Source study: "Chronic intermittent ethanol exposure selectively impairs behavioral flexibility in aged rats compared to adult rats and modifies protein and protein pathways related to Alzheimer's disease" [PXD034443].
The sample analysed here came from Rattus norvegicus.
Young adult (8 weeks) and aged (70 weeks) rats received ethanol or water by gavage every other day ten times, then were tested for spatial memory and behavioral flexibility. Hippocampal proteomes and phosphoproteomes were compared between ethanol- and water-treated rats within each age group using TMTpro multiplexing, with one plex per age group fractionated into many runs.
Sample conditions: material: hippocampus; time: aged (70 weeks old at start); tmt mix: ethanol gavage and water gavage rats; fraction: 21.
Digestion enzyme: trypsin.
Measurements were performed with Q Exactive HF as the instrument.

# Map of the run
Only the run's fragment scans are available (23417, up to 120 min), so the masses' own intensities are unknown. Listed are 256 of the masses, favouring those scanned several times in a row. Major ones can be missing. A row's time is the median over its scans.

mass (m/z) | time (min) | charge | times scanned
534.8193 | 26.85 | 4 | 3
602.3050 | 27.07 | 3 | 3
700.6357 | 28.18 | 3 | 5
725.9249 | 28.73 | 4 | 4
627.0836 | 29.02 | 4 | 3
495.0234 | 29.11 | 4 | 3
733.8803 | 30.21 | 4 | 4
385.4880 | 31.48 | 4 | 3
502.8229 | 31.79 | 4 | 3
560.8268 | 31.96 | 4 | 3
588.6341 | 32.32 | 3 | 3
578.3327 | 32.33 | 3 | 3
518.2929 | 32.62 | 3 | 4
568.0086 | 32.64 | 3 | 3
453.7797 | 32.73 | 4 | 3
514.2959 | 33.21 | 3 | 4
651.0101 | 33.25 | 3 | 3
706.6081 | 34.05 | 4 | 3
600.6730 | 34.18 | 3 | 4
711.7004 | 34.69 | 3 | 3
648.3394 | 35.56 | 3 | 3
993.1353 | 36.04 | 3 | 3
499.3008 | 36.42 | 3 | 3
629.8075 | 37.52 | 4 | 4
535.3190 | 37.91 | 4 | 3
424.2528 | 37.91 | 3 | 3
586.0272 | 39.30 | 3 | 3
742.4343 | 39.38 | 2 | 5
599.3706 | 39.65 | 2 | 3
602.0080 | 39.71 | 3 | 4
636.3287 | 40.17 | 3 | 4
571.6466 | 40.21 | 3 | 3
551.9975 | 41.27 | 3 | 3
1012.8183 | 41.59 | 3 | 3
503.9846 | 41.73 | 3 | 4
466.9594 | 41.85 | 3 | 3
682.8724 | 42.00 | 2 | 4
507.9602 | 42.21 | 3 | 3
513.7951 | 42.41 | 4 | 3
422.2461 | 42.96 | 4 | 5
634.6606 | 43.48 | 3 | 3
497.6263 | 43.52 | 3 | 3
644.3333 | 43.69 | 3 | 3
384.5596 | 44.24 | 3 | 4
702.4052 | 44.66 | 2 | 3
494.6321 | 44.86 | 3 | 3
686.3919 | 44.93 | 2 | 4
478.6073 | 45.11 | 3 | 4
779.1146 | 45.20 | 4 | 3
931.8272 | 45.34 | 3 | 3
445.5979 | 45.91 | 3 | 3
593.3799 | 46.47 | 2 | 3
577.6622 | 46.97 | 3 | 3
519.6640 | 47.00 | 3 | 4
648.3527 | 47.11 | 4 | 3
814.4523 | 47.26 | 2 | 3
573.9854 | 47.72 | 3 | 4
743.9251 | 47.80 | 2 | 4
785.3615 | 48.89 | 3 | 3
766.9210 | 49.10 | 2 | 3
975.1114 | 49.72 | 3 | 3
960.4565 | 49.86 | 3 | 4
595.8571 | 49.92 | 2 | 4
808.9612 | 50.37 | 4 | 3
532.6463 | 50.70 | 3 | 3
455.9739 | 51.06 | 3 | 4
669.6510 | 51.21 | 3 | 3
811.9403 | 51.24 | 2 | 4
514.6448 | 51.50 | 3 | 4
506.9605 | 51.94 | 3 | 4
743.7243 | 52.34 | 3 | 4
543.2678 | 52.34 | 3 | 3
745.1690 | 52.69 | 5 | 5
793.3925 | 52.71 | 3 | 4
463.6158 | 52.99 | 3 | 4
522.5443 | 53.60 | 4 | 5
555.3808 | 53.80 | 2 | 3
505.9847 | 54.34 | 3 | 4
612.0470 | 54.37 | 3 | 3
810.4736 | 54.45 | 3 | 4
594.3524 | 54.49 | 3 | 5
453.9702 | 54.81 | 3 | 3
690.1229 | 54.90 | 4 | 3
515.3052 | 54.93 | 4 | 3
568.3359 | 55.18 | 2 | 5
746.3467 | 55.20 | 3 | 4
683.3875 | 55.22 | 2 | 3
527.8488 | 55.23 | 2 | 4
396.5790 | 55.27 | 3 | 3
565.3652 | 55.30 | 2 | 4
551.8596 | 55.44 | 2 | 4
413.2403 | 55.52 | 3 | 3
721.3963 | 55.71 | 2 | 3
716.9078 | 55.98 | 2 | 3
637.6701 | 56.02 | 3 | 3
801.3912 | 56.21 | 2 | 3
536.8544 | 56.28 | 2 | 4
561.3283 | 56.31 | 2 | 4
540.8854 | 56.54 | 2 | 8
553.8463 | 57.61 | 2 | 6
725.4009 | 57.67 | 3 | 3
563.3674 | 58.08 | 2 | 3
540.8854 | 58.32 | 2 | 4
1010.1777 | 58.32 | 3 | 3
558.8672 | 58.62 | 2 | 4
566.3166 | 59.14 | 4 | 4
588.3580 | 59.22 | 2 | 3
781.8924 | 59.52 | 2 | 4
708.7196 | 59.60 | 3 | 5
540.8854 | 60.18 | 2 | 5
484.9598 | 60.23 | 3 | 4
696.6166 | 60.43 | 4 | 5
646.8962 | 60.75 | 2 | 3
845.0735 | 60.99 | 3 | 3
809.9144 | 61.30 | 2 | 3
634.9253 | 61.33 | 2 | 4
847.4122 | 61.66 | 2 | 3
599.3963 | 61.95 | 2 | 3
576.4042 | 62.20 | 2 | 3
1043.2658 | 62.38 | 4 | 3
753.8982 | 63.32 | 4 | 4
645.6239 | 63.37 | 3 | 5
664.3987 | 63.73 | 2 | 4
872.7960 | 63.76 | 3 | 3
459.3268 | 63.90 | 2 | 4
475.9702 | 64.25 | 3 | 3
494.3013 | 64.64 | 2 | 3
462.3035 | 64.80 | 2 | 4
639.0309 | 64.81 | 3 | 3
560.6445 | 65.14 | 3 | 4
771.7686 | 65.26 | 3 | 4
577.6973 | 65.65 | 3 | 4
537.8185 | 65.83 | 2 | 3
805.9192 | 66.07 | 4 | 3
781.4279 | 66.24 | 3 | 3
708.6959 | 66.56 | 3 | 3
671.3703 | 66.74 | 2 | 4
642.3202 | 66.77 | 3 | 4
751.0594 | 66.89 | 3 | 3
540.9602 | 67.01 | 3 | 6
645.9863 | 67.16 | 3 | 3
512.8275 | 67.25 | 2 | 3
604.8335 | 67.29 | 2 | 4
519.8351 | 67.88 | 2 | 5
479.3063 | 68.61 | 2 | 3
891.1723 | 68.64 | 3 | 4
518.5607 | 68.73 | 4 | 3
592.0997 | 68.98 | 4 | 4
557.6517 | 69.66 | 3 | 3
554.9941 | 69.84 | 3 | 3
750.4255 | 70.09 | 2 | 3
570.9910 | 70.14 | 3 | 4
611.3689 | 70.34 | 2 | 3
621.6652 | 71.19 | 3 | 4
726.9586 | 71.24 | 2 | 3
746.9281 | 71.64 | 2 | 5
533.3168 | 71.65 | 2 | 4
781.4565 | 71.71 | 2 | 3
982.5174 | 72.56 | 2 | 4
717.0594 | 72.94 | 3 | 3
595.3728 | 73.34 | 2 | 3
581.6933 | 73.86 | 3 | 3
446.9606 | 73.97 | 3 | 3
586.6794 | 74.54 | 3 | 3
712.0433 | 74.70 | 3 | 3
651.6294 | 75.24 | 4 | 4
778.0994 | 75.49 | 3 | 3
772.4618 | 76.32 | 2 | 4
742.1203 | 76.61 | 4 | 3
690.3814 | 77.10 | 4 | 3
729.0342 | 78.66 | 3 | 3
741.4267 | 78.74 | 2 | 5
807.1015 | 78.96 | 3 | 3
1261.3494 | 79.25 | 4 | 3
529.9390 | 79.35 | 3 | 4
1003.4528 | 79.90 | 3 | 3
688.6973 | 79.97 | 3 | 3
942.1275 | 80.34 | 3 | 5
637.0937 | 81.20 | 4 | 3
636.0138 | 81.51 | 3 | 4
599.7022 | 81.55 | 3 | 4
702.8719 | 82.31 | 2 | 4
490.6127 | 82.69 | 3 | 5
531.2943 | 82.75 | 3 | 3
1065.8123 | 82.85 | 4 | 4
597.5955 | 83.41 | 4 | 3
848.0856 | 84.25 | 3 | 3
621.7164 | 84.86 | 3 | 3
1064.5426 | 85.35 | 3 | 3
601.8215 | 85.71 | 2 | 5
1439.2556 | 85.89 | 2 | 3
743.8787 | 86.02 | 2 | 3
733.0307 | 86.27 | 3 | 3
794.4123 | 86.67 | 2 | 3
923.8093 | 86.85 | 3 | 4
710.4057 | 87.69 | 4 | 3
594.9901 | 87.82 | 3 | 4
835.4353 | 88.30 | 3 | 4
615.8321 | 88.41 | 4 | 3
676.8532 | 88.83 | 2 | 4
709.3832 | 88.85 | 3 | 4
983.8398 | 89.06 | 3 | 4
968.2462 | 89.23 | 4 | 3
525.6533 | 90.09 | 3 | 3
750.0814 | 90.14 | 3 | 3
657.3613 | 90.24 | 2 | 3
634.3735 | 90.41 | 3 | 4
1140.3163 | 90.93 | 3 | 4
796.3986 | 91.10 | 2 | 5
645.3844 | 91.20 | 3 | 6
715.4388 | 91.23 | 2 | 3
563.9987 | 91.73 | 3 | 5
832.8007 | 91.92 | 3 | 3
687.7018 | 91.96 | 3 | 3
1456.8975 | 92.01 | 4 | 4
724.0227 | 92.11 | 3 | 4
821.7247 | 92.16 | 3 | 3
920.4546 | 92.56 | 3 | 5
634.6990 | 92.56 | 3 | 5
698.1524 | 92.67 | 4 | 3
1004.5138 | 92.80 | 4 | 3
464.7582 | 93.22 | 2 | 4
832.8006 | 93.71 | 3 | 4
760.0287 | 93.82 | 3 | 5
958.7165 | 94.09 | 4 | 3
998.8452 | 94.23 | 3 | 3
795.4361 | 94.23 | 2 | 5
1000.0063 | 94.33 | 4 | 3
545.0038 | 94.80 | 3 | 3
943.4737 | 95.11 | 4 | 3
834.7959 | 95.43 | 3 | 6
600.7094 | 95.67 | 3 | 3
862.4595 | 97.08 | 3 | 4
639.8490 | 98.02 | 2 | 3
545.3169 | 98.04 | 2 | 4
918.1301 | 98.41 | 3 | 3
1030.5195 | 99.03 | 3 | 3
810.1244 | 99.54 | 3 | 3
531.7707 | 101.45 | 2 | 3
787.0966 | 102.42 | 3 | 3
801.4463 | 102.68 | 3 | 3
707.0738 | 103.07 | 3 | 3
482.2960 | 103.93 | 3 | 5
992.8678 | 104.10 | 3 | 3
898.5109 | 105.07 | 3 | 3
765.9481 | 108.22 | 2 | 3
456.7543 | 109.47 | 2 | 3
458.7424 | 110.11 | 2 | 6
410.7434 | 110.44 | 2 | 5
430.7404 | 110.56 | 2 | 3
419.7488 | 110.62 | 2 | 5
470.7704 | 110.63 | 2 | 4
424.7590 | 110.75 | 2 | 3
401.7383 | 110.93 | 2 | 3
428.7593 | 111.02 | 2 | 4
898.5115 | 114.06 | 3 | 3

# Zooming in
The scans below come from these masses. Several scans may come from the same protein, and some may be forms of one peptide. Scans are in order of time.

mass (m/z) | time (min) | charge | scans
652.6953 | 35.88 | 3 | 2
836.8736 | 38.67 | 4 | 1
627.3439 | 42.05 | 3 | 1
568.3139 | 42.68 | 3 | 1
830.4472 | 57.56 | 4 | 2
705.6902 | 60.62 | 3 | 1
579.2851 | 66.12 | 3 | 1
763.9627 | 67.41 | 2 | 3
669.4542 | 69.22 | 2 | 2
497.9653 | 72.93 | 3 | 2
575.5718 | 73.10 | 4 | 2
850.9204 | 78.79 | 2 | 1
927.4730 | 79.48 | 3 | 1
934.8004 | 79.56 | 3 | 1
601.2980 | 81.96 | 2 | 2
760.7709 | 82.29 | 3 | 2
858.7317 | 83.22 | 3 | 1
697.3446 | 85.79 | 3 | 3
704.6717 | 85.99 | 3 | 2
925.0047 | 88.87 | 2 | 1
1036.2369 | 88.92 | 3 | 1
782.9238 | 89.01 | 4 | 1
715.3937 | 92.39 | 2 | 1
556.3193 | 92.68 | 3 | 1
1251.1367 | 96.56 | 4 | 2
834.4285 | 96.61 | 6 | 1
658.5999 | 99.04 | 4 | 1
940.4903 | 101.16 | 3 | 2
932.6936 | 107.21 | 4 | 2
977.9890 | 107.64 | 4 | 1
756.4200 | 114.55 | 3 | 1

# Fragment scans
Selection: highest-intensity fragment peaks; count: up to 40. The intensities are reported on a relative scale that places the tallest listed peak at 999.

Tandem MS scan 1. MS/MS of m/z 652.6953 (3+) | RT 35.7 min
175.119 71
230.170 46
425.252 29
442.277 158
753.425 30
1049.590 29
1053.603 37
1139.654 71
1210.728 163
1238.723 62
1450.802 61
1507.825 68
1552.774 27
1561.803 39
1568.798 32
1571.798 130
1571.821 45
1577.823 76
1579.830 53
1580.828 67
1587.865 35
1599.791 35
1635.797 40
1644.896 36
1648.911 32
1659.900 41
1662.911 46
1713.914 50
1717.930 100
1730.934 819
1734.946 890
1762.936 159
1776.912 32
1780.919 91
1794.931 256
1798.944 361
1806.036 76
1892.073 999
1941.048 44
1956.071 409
Call: [+304.2071]-SGK[+304.2071]EEVM[+15.9949]EGPLR
Confidence: 0.90
Fragment matches:
mz,ion
175.119,y1
442.277,y4
1139.654,b5
1238.723,b6
1571.821,b9
425.252,y4-NH3
753.425,y7-CH4SO
1450.802,b8-CH4SO
1507.825,b9-CH4SO
1210.728,a6
1956.071,precursor

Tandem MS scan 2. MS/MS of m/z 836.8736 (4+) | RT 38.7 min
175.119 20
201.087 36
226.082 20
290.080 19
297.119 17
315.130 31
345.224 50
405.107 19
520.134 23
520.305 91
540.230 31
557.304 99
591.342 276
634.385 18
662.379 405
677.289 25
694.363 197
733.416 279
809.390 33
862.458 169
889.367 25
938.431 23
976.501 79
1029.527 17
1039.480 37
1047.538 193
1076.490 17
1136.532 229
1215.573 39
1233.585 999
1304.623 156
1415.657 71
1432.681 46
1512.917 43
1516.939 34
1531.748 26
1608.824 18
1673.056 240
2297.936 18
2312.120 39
Call: [+304.2071]-SGAAAAENAC[+57.0215]EDDSC[+57.0215]VQAPPTEDHPDVAR
Confidence: 0.99
Fragment matches:
mz,ion
175.119,y1
345.224,y3
557.304,y5
694.363,y6
809.390,y7
938.431,y8
1039.480,y9
1136.532,y10
1233.585,y11
1304.623,y12
1432.681,y13
1531.748,y14
2297.936,y20
520.305,b3
591.342,b4
662.379,b5
733.416,b6
862.458,b7
976.501,b8
1047.538,b9
1215.573,y11-H2O
1415.657,y13-NH3
1029.527,b9-H2O
634.385,a5
201.087,internal AE
290.080,internal C[+57.0215]E
297.119,internal AEN-H2O
315.130,internal AEN
405.107,internal C[+57.0215]ED
520.134,internal C[+57.0215]EDD
540.230,internal PPTED
677.289,internal PPTEDH

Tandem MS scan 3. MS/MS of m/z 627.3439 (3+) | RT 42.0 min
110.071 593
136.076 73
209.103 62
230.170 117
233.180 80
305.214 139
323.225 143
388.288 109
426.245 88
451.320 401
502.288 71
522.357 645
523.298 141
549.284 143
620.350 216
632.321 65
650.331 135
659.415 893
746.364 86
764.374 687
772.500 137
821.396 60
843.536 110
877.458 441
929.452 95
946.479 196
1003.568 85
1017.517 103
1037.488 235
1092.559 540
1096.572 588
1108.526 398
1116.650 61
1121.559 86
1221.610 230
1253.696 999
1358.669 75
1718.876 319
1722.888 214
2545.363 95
Call: [+304.2071]-EDTNLC[+57.0215]AIHAK[+304.2071]
Confidence: 0.99
Fragment matches:
mz,ion
451.320,y1
522.357,y2
659.415,y3
772.500,y4
843.536,y5
1003.568,y6
502.288,y6++
1116.650,y7
549.284,b2
650.331,b3
764.374,b4
877.458,b5
1037.488,b6
1108.526,b7
1221.610,b8
1358.669,b9
632.321,b3-H2O
746.364,b4-H2O
209.103,internal HA
110.071,imm. H
305.214,intact tag

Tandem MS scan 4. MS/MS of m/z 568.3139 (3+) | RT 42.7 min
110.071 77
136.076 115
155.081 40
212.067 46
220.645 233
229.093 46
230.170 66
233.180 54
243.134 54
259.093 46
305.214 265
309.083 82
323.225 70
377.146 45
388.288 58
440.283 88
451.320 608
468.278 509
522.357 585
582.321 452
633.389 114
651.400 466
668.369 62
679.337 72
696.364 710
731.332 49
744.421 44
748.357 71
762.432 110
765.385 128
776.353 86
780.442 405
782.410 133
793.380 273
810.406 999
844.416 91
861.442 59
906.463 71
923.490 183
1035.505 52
Call: [+304.2071]-YNNNLEEAK[+304.2071]
Confidence: 0.99
Fragment matches:
mz,ion
451.320,y1
522.357,y2
651.400,y3
780.442,y4
468.278,b1
582.321,b2
696.364,b3
810.406,b4
923.490,b5
633.389,y3-H2O
762.432,y4-H2O
679.337,b3-NH3
793.380,b4-NH3
906.463,b5-NH3
1035.505,b6-NH3
440.283,a1
668.369,a3
782.410,a4
229.093,internal NN
243.134,internal LE
259.093,internal EE
136.076,imm. Y
305.214,intact tag

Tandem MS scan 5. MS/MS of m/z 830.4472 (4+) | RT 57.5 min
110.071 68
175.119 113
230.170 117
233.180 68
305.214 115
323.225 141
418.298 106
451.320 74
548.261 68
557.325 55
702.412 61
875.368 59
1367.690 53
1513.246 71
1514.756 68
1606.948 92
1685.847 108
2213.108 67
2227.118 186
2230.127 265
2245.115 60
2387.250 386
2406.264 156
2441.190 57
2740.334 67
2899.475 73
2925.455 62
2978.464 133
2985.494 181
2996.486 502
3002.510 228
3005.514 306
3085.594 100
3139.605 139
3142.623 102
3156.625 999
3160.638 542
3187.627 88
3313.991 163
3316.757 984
Call: [+304.2071]-LVAESLK[+304.2071]EESQEEEK[+304.2071]EAAAC[+57.0215]R
Confidence: 0.60
Alternative assignments: other, 0.40
Fragment matches:
mz,ion
175.119,y1
548.261,y5
1367.690,y9
418.298,b1
305.214,intact tag

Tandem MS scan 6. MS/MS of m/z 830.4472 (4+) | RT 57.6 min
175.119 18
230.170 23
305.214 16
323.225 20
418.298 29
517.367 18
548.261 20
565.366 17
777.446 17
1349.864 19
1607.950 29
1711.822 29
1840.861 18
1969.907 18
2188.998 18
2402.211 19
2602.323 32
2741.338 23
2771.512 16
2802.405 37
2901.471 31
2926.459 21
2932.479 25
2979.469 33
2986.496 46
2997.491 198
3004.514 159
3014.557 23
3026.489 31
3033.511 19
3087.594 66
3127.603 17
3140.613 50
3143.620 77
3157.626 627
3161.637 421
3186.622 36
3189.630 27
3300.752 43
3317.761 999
Call: [+304.2071]-LVAESLK[+304.2071]EESQEEEK[+304.2071]EAAAC[+57.0215]R
Confidence: 0.90
Fragment matches:
mz,ion
175.119,y1
548.261,y5
1711.822,y12
1840.861,y13
1969.907,y14
2402.211,y15
2602.323,y17
2802.405,y19
2901.471,y20
418.298,b1
517.367,b2
1349.864,b7
1607.950,b9
2771.512,b16
3127.603,b20-NH3
305.214,intact tag

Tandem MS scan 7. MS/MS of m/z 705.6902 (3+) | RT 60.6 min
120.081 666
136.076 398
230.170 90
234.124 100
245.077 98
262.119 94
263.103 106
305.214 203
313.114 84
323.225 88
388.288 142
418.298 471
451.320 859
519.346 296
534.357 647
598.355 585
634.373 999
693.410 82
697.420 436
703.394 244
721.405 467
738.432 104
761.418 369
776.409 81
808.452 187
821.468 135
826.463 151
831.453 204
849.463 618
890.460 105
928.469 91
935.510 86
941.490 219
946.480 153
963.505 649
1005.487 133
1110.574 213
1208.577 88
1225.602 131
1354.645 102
Call: [+304.2071]-LTDSQNFDEYM[+15.9949]K[+304.2071]
Confidence: 0.99
Fragment matches:
mz,ion
451.320,y1
598.355,y2
761.418,y3
890.460,y4
1005.487,y5
418.298,b1
519.346,b2
634.373,b3
721.405,b4
849.463,b5
963.505,b6
1110.574,b7
1225.602,b8
1354.645,b9
534.357,y2-CH4SO
697.420,y3-CH4SO
826.463,y4-CH4SO
941.490,y5-CH4SO
703.394,b4-H2O
831.453,b5-H2O
946.480,b6-NH3
1208.577,b8-NH3
693.410,a4
821.468,a5
935.510,a6
234.124,internal NF-CO
245.077,internal DE
262.119,internal NF
263.103,internal FD
120.081,imm. F
136.076,imm. Y
305.214,intact tag

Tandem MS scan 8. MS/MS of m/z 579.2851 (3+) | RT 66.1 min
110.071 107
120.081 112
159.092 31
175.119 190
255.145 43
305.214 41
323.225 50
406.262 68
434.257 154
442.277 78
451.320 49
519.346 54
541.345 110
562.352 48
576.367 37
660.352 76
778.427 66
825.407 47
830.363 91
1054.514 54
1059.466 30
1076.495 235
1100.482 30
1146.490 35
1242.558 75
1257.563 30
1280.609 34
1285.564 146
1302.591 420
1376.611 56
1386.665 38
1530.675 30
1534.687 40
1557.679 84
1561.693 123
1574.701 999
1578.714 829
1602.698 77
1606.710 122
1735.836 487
Call: [+304.2071]-EPETQPVC[+57.0215]FFR and a sodium ion in place of a proton (+21.982 Da), position not fixed by the fragments
Confidence: 0.35
Alternative assignments: other, 0.65
Fragment matches:
mz,ion
175.119,y1
825.407,y6
1054.514,y8
1302.591,y10
434.257,b1
1285.564,y10-NH3
406.262,a1
1735.836,precursor
120.081,imm. F
305.214,intact tag

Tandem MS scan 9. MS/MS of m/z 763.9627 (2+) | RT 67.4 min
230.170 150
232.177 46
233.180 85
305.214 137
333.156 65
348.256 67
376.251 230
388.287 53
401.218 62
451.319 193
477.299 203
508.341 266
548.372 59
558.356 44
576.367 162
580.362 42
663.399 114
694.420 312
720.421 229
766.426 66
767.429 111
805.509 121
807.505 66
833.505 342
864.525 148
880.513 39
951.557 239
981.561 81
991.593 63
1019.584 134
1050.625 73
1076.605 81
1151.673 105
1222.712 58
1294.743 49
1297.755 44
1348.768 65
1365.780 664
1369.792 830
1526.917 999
Call: [+304.2071]-ATVSGLWGK[+304.2071]
Confidence: 0.99
Fragment matches:
mz,ion
451.319,y1
508.341,y2
694.420,y3
807.505,y4
864.525,y5
951.557,y6
1050.625,y7
1151.673,y8
376.251,b1
477.299,b2
576.367,b3
663.399,b4
720.421,b5
833.505,b6
1019.584,b7
1076.605,b8
558.356,b3-H2O
348.256,a1
548.372,a3
805.509,a6
991.593,a7
1526.917,precursor
305.214,intact tag

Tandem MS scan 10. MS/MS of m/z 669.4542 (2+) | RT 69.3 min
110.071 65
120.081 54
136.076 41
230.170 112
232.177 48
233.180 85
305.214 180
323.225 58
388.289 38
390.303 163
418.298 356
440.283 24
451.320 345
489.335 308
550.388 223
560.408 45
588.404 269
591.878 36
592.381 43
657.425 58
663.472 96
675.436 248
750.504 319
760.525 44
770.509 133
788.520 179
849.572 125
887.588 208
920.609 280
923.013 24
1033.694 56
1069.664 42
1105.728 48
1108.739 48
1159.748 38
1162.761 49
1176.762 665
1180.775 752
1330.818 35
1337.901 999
Call: [+304.2071]-IAVSIVK[+304.2071]
Confidence: 0.40
Alternative assignments: [+304.2071]-IAVSLVK[+304.2071], 0.40; [+304.2071]-LAVSLVK[+304.2071], 0.20
Fragment matches for the first candidate:
mz,ion
451.320,y1
550.388,y2
663.472,y3
750.504,y4
849.572,y5
920.609,y6
418.298,b1
489.335,b2
588.404,b3
675.436,b4
788.520,b5
887.588,b6
657.425,b4-H2O
770.509,b5-H2O
390.303,a1
560.408,a3
760.525,a5
1337.901,precursor
305.214,intact tag

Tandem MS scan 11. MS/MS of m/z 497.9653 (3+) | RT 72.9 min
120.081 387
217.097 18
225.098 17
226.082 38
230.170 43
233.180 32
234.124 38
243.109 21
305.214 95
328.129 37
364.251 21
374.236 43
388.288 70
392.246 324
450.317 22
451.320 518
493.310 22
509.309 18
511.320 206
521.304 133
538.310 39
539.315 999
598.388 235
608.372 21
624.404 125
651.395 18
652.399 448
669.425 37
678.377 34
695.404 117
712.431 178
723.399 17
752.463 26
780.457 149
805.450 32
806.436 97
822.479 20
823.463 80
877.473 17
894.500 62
Call: [+304.2071]-SFLQNFK[+304.2071]
Confidence: 0.99
Fragment matches:
mz,ion
451.320,y1
598.388,y2
712.431,y3
392.246,b1
539.315,b2
652.399,b3
780.457,b4
894.500,b5
695.404,y3-NH3
822.479,y4-H2O
823.463,y4-NH3
521.304,b2-H2O
877.473,b5-NH3
364.251,a1
511.320,a2
624.404,a3
752.463,a4
243.109,internal QN
120.081,imm. F
305.214,intact tag

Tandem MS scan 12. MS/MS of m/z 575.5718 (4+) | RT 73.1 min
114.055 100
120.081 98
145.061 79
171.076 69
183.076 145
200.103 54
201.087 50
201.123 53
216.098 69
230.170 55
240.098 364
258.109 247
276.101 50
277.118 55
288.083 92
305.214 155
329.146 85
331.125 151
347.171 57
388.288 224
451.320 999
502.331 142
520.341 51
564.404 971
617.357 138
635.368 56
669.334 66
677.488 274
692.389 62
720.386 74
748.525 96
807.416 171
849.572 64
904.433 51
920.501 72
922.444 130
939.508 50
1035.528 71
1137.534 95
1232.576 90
Call: [+42.0106]-ASGADSK[+304.2071]GDDLSTAILK[+304.2071]
Confidence: 0.99
Fragment matches:
mz,ion
451.320,y1
564.404,y2
677.488,y3
748.525,y4
849.572,y5
114.055,b1
201.087,b2
258.109,b3
329.146,b4
183.076,b2-H2O
240.098,b3-H2O
1232.576,b10-H2O
145.061,internal SG
201.123,internal LS
216.098,internal SGA
288.083,internal GDD
331.125,internal SGAD
502.331,internal SK[+304.2071]-H2O
520.341,internal SK[+304.2071]
617.357,internal DSK[+304.2071]-H2O
635.368,internal DSK[+304.2071]
692.389,internal DSK[+304.2071]G
720.386,internal K[+304.2071]GDD
305.214,intact tag

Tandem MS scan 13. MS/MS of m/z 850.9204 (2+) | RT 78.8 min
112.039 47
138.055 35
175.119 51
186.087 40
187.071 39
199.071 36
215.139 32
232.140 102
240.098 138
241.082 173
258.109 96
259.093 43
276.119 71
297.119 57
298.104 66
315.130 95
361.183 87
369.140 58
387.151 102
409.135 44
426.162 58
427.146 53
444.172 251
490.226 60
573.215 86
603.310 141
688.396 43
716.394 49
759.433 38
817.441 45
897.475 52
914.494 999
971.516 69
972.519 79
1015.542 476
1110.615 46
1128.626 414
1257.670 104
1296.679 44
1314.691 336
Call: [+42.0106]-SEQGELTPTILEEGR
Confidence: 0.99
Fragment matches:
mz,ion
175.119,y1
232.140,y2
361.183,y3
490.226,y4
603.310,y5
716.394,y6
817.441,y7
914.494,y8
1015.542,y9
1128.626,y10
1257.670,y11
1314.691,y12
259.093,b2
387.151,b3
444.172,b4
573.215,b5
897.475,y8-NH3
1110.615,y10-H2O
1296.679,y12-H2O
241.082,b2-H2O
369.140,b3-H2O
426.162,b4-H2O
427.146,b4-NH3
186.087,internal QG
187.071,internal GE
215.139,internal LT
240.098,internal EQ-H2O
258.109,internal EQ
297.119,internal EQG-H2O
315.130,internal EQG

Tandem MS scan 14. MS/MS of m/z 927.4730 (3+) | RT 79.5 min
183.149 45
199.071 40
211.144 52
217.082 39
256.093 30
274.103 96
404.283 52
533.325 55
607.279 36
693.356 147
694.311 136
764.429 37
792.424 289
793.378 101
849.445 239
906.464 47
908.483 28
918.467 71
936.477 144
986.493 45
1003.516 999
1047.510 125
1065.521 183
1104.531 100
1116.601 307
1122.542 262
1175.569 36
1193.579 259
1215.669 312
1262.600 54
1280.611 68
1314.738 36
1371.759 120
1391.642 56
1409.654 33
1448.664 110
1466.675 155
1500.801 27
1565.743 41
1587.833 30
Call: [+304.2071]-VEC[+57.0215]VGSEGASEGVVLPLVSSNSGSR
Confidence: 0.99
Fragment matches:
mz,ion
607.279,y6
694.311,y7
793.378,y8
906.464,y9
1003.516,y10
1116.601,y11
1215.669,y12
1314.738,y13
1371.759,y14
1500.801,y15
1587.833,y16
404.283,b1
533.325,b2
693.356,b3
792.424,b4
849.445,b5
936.477,b6
1065.521,b7
1122.542,b8
1193.579,b9
1280.611,b10
1409.654,b11
1466.675,b12
1565.743,b13
986.493,y10-NH3
918.467,b6-H2O
1047.510,b7-H2O
1104.531,b8-H2O
1175.569,b9-H2O
1262.600,b10-H2O
1391.642,b11-H2O
1448.664,b12-H2O
764.429,a4
908.483,a6
183.149,internal LP-CO
199.071,internal SE-H2O
211.144,internal LP
217.082,internal SE
256.093,internal GSE-H2O
274.103,internal GSE

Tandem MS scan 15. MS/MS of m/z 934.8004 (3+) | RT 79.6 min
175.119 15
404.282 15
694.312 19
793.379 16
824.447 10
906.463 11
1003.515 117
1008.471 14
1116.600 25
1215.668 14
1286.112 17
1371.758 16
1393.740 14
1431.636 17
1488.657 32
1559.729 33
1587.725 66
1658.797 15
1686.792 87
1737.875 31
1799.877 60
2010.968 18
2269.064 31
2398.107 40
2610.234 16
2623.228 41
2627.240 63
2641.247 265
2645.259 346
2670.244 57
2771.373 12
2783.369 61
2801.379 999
Compared with scan 14, this peptide measures about 21.98 Da heavier. Recurring here: scan 14's b1, y7, y8, y9, y10, y11, y12 and y14. Shifted by that mass: that scan's b11 to 1431.636, b12 to 1488.657, b13 to 1587.725.
Call: [+304.2071]-VEC[+57.0215]VGSEGASEGVVLPLVSSNSGSR and a sodium ion in place of a proton (+21.982 Da), position not fixed by the fragments
Confidence: 0.90
Fragment matches:
mz,ion
175.119,y1
694.312,y7
793.379,y8
906.463,y9
1003.515,y10
1116.600,y11
1215.668,y12
1371.758,y14
1737.875,y18
2010.968,y21
404.282,b1
1431.636,b11
1488.657,b12
1587.725,b13
1686.792,b14
1799.877,b15
1559.729,a13
1658.797,a14

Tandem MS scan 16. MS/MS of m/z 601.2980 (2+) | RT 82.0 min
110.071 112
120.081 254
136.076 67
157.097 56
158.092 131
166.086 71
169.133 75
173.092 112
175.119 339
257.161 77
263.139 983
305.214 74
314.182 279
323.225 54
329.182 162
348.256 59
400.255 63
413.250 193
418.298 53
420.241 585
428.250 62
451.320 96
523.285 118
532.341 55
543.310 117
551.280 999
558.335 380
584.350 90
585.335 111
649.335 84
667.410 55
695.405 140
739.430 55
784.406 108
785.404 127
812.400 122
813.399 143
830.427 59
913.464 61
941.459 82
Call: [+304.2071]-DMPYQPF
Confidence: 0.90
Fragment matches:
mz,ion
166.086,y1
263.139,y2
420.241,b1
551.280,b2
523.285,a2
120.081,imm. F
136.076,imm. Y
305.214,intact tag

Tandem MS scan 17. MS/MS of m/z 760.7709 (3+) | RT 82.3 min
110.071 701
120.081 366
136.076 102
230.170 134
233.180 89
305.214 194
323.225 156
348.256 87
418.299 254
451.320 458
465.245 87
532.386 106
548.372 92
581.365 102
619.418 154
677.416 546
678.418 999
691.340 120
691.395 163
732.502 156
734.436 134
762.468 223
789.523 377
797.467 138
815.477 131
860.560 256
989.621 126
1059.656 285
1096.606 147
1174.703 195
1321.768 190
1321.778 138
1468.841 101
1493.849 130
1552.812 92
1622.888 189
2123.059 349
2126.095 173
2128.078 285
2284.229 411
Call: [+304.2071]-LLSLGAQANFFHPEK[+304.2071]
Confidence: 0.60
Alternative assignments: other, 0.40
Fragment matches:
mz,ion
451.320,y1
677.416,y3
418.299,b1
110.071,imm. H
120.081,imm. F
305.214,intact tag

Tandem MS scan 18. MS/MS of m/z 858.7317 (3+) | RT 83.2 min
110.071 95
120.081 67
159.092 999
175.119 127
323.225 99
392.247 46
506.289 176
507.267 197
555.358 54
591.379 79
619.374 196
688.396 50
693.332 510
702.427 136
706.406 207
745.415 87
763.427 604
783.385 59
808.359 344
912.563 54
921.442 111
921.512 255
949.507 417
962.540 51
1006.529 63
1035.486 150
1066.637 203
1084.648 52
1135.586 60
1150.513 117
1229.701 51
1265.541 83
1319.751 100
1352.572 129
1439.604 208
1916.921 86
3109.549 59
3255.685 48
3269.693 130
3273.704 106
Call: [+304.2071]-SNISGWWSSDDNLDGEGGAFR
Confidence: 0.99
Fragment matches:
mz,ion
175.119,y1
507.267,y5
693.332,y7
808.359,y8
921.442,y9
1035.486,y10
1150.513,y11
1265.541,y12
1352.572,y13
1439.604,y14
392.247,b1
506.289,b2
619.374,b3
706.406,b4
763.427,b5
949.507,b6
1135.586,b7
688.396,b4-H2O
745.415,b5-H2O
591.379,a3
921.512,a6
120.081,imm. F
159.092,imm. W

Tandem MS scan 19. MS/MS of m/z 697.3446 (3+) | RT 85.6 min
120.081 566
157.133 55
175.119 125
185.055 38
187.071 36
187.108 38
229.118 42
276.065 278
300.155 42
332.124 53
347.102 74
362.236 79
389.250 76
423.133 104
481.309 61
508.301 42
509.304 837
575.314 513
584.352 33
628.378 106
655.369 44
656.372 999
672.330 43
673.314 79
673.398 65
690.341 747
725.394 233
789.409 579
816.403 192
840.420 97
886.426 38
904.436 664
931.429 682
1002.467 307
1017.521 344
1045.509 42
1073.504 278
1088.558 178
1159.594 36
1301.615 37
Call: [+304.2071]-GFFC[+57.0215]DAALDVDGETLR
Confidence: 0.99
Fragment matches:
mz,ion
175.119,y1
389.250,y3
575.314,y5
690.341,y6
789.409,y7
904.436,y8
1017.521,y9
1088.558,y10
1159.594,y11
362.236,b1
509.304,b2
656.372,b3
816.403,b4
931.429,b5
1002.467,b6
1073.504,b7
1301.615,b9
672.330,y6-H2O
673.314,y6-NH3
886.426,y8-H2O
481.309,a2
628.378,a3
1045.509,precursor++
187.071,internal DA
229.118,internal LD
276.065,internal C[+57.0215]D
300.155,internal ALD
347.102,internal C[+57.0215]DA
423.133,internal FC[+57.0215]D
120.081,imm. F

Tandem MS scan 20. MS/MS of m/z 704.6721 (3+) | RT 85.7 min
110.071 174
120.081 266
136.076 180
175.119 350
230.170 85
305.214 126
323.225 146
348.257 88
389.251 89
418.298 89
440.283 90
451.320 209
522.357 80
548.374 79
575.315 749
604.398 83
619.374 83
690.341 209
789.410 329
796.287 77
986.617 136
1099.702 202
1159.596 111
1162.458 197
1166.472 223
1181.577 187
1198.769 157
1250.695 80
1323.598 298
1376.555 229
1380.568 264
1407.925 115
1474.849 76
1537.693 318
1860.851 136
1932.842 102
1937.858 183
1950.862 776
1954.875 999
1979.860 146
Call: [+304.2071]-GFFC[+57.0215]DAALDVDGETLR, carrying a sodium ion in place of a proton (+21.982 Da) at an undetermined site
Confidence: 0.40
Alternative assignments: other, 0.60
Fragment matches:
mz,ion
175.119,y1
389.251,y3
575.315,y5
690.341,y6
789.410,y7
1159.596,y11
1323.598,b9
1537.693,b11
120.081,imm. F
305.214,intact tag

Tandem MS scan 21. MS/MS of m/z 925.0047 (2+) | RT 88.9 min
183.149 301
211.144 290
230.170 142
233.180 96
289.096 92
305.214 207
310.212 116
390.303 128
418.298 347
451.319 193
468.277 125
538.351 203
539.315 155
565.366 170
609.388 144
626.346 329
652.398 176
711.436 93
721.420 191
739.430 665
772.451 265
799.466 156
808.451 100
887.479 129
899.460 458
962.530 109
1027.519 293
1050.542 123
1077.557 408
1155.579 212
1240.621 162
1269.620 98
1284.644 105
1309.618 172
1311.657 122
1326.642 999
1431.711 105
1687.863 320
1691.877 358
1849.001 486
Call: [+304.2071]-LFSFYDYASK[+304.2071]
Confidence: 0.99
Fragment matches:
mz,ion
451.319,y1
538.351,y2
609.388,y3
772.451,y4
887.479,y5
1050.542,y6
1284.644,y8
1431.711,y9
418.298,b1
565.366,b2
652.398,b3
799.466,b4
962.530,b5
1077.557,b6
1240.621,b7
1311.657,b8
390.303,a1
1849.001,precursor
305.214,intact tag

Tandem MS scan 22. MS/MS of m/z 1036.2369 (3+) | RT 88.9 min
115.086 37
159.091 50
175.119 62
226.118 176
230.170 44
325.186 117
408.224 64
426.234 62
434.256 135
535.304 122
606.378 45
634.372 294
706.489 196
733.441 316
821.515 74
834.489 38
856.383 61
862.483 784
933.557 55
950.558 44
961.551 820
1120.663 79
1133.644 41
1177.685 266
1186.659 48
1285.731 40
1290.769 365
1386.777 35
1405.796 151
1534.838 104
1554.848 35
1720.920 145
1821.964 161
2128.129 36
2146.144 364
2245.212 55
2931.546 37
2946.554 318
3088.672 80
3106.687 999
Call: [+304.2071]-ETVVEVPQVTWEDIGGLEDVK[+304.2071]R
Confidence: 0.99
Fragment matches:
mz,ion
175.119,y1
706.489,y3
821.515,y4
950.558,y5
1120.663,y7
1177.685,y8
1290.769,y9
1405.796,y10
1534.838,y11
1720.920,y12
1821.964,y13
2146.144,y16
2245.212,y17
434.256,b1
535.304,b2
634.372,b3
733.441,b4
862.483,b5
961.551,b6
1186.659,b8
1285.731,b9
1386.777,b10
2128.129,y16-H2O
1554.848,b11-H2O
606.378,a3
834.489,a5
933.557,a6
3106.687,precursor
226.118,internal PQ
325.186,internal VPQ
426.234,internal PQVT
159.091,imm. W

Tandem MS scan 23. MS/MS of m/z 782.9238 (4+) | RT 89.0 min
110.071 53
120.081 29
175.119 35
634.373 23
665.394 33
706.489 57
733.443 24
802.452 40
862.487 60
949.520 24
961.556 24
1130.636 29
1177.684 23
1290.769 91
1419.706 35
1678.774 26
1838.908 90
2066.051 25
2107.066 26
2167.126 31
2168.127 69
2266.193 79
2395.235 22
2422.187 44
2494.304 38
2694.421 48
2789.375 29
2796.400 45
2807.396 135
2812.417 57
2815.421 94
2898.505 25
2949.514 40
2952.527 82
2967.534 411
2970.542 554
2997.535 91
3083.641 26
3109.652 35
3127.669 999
Call: [+304.2071]-ETVVEVPQVTWEDIGGLEDVK[+304.2071]R, carrying a sodium ion in place of a proton (+21.982 Da) at an undetermined site
Confidence: 0.40
Alternative assignments: other, 0.60
Fragment matches:
mz,ion
175.119,y1
706.489,y3
1177.684,y8
1290.769,y9
2168.127,y16
634.373,b3
733.443,b4
862.487,b5
961.556,b6
1838.908,b13
2066.051,b16

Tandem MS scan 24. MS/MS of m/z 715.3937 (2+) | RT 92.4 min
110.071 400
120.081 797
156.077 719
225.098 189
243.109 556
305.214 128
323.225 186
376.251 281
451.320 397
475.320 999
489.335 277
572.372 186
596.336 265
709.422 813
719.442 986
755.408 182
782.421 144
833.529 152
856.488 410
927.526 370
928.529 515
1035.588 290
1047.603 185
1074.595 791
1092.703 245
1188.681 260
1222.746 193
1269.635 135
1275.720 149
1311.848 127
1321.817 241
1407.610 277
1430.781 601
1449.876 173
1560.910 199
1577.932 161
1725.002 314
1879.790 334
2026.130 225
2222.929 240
Call: no reliable match

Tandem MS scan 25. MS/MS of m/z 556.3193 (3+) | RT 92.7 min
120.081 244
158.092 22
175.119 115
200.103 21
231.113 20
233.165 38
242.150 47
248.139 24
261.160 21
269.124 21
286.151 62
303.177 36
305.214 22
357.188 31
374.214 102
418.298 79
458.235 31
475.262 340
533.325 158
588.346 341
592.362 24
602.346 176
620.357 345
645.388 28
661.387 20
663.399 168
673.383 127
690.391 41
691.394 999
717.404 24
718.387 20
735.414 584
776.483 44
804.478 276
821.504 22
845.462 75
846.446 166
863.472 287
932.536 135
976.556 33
Call: [+304.2071]-LDSALQFLTAQR
Confidence: 0.99
Fragment matches:
mz,ion
175.119,y1
303.177,y2
374.214,y3
475.262,y4
588.346,y5
735.414,y6
863.472,y7
976.556,y8
418.298,b1
533.325,b2
620.357,b3
691.394,b4
804.478,b5
932.536,b6
158.092,y1-NH3
286.151,y2-NH3
357.188,y3-NH3
458.235,y4-NH3
717.404,y6-H2O
718.387,y6-NH3
845.462,y7-H2O
846.446,y7-NH3
602.346,b3-H2O
673.383,b4-H2O
592.362,a3
663.399,a4
776.483,a5
200.103,internal AQ
233.165,internal FL-CO
242.150,internal LQ
261.160,internal FL
120.081,imm. F
305.214,intact tag

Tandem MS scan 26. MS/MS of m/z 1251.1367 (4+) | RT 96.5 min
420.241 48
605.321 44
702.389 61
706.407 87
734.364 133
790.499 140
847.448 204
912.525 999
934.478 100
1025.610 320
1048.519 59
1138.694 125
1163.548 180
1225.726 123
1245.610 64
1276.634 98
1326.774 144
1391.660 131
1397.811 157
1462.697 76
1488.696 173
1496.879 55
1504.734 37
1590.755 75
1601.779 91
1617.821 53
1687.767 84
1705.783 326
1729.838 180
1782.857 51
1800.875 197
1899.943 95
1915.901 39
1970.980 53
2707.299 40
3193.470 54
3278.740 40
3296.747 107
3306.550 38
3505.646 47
Call: [+304.2071]-DGQELSNDLDAQDPPEDMK[+304.2071]QDQDIQAVATSLLPLTQANLR
Confidence: 0.99
Fragment matches:
mz,ion
702.389,y6
912.525,y8
1025.610,y9
1138.694,y10
1225.726,y11
1326.774,y12
1397.811,y13
1496.879,y14
3296.747,y27
420.241,b1
605.321,b3
734.364,b4
847.448,b5
934.478,b6
1048.519,b7
1163.548,b8
1276.634,b9
1391.660,b10
1462.697,b11
1590.755,b12
1705.783,b13
2707.299,b19
3193.470,b23
3306.550,b24
3505.646,b26
3278.740,y27-H2O
1687.767,b13-H2O

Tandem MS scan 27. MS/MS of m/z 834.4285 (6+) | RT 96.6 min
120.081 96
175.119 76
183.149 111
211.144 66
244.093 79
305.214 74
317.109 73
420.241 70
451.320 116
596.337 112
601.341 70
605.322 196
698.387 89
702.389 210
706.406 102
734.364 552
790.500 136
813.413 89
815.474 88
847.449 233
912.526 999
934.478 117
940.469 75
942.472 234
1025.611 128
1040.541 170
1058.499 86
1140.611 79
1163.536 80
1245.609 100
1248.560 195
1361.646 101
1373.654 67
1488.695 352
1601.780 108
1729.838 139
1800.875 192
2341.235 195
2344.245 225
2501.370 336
Same neutral mass as scan 26, in a different charge state and at about the same time. Recurring here: that scan's b1, b3, b4, b5, b6, y6, y8 and y9.
Call: [+304.2071]-DGQELSNDLDAQDPPEDMK[+304.2071]QDQDIQAVATSLLPLTQANLR
Confidence: 0.90
Fragment matches:
mz,ion
175.119,y1
601.341,y5
702.389,y6
815.474,y7
912.526,y8
1025.611,y9
420.241,b1
605.322,b3
734.364,b4
847.449,b5
934.478,b6
1373.654,b10-H2O
183.149,internal LP-CO
211.144,internal LP
244.093,internal QD
317.109,internal SND
305.214,intact tag

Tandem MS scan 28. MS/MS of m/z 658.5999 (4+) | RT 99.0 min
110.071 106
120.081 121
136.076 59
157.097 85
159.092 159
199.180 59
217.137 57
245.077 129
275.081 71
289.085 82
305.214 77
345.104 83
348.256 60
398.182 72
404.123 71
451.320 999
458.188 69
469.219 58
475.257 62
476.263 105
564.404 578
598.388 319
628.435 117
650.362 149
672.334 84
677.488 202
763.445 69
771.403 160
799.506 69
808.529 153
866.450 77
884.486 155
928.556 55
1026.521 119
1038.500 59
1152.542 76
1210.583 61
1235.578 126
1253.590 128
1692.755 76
Call: no peptide assigned

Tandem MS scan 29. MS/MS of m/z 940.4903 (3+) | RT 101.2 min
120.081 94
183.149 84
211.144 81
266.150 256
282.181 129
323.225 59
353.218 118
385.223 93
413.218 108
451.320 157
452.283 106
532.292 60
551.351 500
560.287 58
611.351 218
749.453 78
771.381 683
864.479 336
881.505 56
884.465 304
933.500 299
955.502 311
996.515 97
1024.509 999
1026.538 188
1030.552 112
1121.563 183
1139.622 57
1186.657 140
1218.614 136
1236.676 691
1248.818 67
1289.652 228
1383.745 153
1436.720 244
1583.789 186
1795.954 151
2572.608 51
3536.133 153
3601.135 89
Call: [+304.2071]-FVPTDC[+57.0215]PPAFFPLAAIC[+57.0215]C[+57.0215]K[+304.2071]
Confidence: 0.99
Fragment matches:
mz,ion
451.320,y1
611.351,y2
771.381,y3
884.465,y4
955.502,y5
1026.538,y6
1139.622,y7
1236.676,y8
1383.745,y9
1795.954,y13
452.283,b1
551.351,b2
749.453,b4
864.479,b5
1024.509,b6
1121.563,b7
1218.614,b8
1289.652,b9
1436.720,b10
1583.789,b11
996.515,a6
183.149,internal PL-CO
211.144,internal PL
266.150,internal PPA
282.181,internal PLA
353.218,internal PLAA
413.218,internal PPAF
560.287,internal PPAFF
120.081,imm. F

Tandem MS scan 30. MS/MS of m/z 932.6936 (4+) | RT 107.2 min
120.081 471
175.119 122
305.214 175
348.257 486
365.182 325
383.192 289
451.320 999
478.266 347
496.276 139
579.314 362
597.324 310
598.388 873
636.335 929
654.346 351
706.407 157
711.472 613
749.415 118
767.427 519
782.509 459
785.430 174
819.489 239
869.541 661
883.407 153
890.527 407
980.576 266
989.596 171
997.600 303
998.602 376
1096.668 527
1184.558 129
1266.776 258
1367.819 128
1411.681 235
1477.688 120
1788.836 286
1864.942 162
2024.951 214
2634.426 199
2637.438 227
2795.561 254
Call: [+304.2071]-LDFSC[+57.0215]QENLLQDLSDDGISVSGFPLSS[+79.9663]PFR
Confidence: 0.45
Alternative assignments: [+304.2071]-LDFSC[+57.0215]QENLLQDLSDDGISVSGFPLS[+79.9663]SPFR, 0.10; other, 0.45
Fragment matches for the first candidate:
mz,ion
175.119,y1
883.407,y7
767.427,b4
1184.558,b7
1411.681,b9
785.430,y7-H3PO4
749.415,b4-H2O
120.081,imm. F
305.214,intact tag

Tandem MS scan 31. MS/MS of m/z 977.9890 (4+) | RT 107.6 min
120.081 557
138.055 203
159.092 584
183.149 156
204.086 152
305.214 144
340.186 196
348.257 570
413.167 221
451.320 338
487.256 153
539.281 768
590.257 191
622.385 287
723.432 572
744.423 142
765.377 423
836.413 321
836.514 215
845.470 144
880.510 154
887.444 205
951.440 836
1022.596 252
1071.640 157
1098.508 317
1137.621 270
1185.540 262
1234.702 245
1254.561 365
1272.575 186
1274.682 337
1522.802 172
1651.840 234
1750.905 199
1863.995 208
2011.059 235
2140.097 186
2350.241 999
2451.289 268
Call: [+304.2071]-SM[+15.9949]PEADFSSWTPLEFLVETFHDWITGNK[+304.2071]
Confidence: 0.99
Fragment matches:
mz,ion
451.320,y1
622.385,y3
723.432,y4
836.514,y5
1022.596,y6
1137.621,y7
1274.682,y8
1522.802,y10
1651.840,y11
1750.905,y12
1863.995,y13
2011.059,y14
2140.097,y15
2350.241,y17
2451.289,y18
539.281,b2
765.377,b4
836.413,b5
951.440,b6
1098.508,b7
1185.540,b8
1272.575,b9
887.444,b6-CH4SO
1254.561,b9-H2O
340.186,internal PLE
413.167,internal PEAD
487.256,internal PLEF
120.081,imm. F
159.092,imm. W
305.214,intact tag

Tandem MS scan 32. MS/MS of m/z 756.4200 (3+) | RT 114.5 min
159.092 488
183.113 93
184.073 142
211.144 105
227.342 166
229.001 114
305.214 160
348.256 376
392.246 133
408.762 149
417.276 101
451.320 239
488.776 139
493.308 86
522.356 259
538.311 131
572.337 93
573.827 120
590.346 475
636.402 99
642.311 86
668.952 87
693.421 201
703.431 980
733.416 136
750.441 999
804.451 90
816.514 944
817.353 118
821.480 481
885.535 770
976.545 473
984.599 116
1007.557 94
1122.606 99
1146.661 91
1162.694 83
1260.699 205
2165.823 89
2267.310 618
Call: [+304.2071]-VDAILC[+57.0215]VAGGWAGGNAK[+304.2071]
Confidence: 0.99
Fragment matches:
mz,ion
451.320,y1
522.356,y2
636.402,y3
693.421,y4
750.441,y5
821.480,y6
1007.557,y7
590.346,b3
703.431,b4
816.514,b5
976.545,b6
1146.661,b8
1260.699,b10
733.416,y5-NH3
804.451,y6-NH3
572.337,b3-H2O
159.092,imm. W
305.214,intact tag

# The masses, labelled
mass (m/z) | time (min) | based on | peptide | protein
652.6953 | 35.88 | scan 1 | [+304.2071]-SGK[+304.2071]EEVM[+15.9949]EGPLR | Icam5
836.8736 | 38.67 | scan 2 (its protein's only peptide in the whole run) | [+304.2071]-SGAAAAENAC[+57.0215]EDDSC[+57.0215]VQAPPTEDHPDVAR | Cnst (rests on one peptide)
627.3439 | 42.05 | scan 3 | [+304.2071]-EDTNLC[+57.0215]AIHAK[+304.2071] | Histone H3.1 (Q6LED0) (or a close relative)
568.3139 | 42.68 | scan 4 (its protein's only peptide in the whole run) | [+304.2071]-YNNNLEEAK[+304.2071] | Abcb1a (rests on one peptide)
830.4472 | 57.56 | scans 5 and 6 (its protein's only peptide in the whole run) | [+304.2071]-LVAESLK[+304.2071]EESQEEEK[+304.2071]EAAAC[+57.0215]R | Ano10 (rests on one peptide)
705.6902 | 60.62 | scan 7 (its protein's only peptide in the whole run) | [+304.2071]-LTDSQNFDEYM[+15.9949]K[+304.2071] | Fabp7 (rests on one peptide)
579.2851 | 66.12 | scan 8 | [+304.2071]-EPETQPVC[+57.0215]FFR, carrying a sodium ion in place of a proton (+21.982 Da) at an undetermined site (only a guess) | Icam5, if the peptide is right
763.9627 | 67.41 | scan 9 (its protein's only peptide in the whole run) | [+304.2071]-ATVSGLWGK[+304.2071] | Hemoglobin subunit beta-2 (P11517) (or a close relative) (rests on one peptide)
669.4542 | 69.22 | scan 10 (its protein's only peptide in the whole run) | [+304.2071]-IAVSIVK[+304.2071] (I or L uncertain) | Map2k6 (or a close relative) (rests on one peptide)
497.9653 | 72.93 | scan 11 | [+304.2071]-SFLQNFK[+304.2071] | Faah
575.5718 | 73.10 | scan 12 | [+42.0106]-ASGADSK[+304.2071]GDDLSTAILK[+304.2071] | Vcp
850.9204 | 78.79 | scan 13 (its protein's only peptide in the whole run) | [+42.0106]-SEQGELTPTILEEGR | Arpp21 (rests on one peptide)
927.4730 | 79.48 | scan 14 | [+304.2071]-VEC[+57.0215]VGSEGASEGVVLPLVSSNSGSR | Icam5
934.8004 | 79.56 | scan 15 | [+304.2071]-VEC[+57.0215]VGSEGASEGVVLPLVSSNSGSR with a sodium ion in place of a proton (+21.982 Da); the site is not settled | Icam5
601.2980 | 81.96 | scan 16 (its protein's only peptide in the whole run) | [+304.2071]-DMPYQPF | Eif3d (rests on one peptide)
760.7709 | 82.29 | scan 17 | [+304.2071]-LLSLGAQANFFHPEK[+304.2071] (uncertain) | Git1 (or a close relative), if the peptide is right
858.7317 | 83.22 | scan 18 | [+304.2071]-SNISGWWSSDDNLDGEGGAFR | Dlgap4
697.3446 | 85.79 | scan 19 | [+304.2071]-GFFC[+57.0215]DAALDVDGETLR | Icam5
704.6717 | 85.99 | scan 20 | [+304.2071]-GFFC[+57.0215]DAALDVDGETLR + a sodium ion in place of a proton (+21.982 Da) (site open) (only a guess) | Icam5, if the peptide is right
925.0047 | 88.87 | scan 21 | [+304.2071]-LFSFYDYASK[+304.2071] | Abraxas2
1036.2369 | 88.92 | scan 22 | [+304.2071]-ETVVEVPQVTWEDIGGLEDVK[+304.2071]R | Vcp
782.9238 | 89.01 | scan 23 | [+304.2071]-ETVVEVPQVTWEDIGGLEDVK[+304.2071]R and a sodium ion in place of a proton (+21.982 Da), position not fixed by the fragments (only a guess) | Vcp, if the peptide is right
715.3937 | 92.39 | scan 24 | unknown | -
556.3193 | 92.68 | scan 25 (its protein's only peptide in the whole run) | [+304.2071]-LDSALQFLTAQR | Ppox (rests on one peptide)
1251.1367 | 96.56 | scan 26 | [+304.2071]-DGQELSNDLDAQDPPEDMK[+304.2071]QDQDIQAVATSLLPLTQANLR | Shfl
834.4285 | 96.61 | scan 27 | [+304.2071]-DGQELSNDLDAQDPPEDMK[+304.2071]QDQDIQAVATSLLPLTQANLR | Shfl
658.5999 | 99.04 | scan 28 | unknown | -
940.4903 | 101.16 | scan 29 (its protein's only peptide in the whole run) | [+304.2071]-FVPTDC[+57.0215]PPAFFPLAAIC[+57.0215]C[+57.0215]K[+304.2071] | Limk2 (rests on one peptide)
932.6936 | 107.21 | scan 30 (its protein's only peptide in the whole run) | [+304.2071]-LDFSC[+57.0215]QENLLQDLSDDGISVSGFPLSS[+79.9663]PFR (only a guess) | Trappc9, if the peptide is right (rests on one peptide)
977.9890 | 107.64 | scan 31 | [+304.2071]-SM[+15.9949]PEADFSSWTPLEFLVETFHDWITGNK[+304.2071] | Qdpr
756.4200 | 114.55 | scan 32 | [+304.2071]-VDAILC[+57.0215]VAGGWAGGNAK[+304.2071] | Qdpr

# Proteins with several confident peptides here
- Scans 1, 14, 15 and 19: 3 peptides of Intercellular adhesion molecule 5 (Icam5, D4A435). These scans cover residues 380-395, 529-540 and 605-629 of its 917 residues. Scans 8 and 20 may belong here too.
- Scans 12 and 22: 2 peptides of Transitional endoplasmic reticulum ATPase (Vcp, P46462). These scans cover residues 2-18 and 466-487 of its 806 residues. Scan 23 may belong here too.
- Scans 31 and 32: 2 peptides of Dihydropteridine reductase (Qdpr, P11348). These scans cover residues 77-93 and 190-217 of its 241 residues.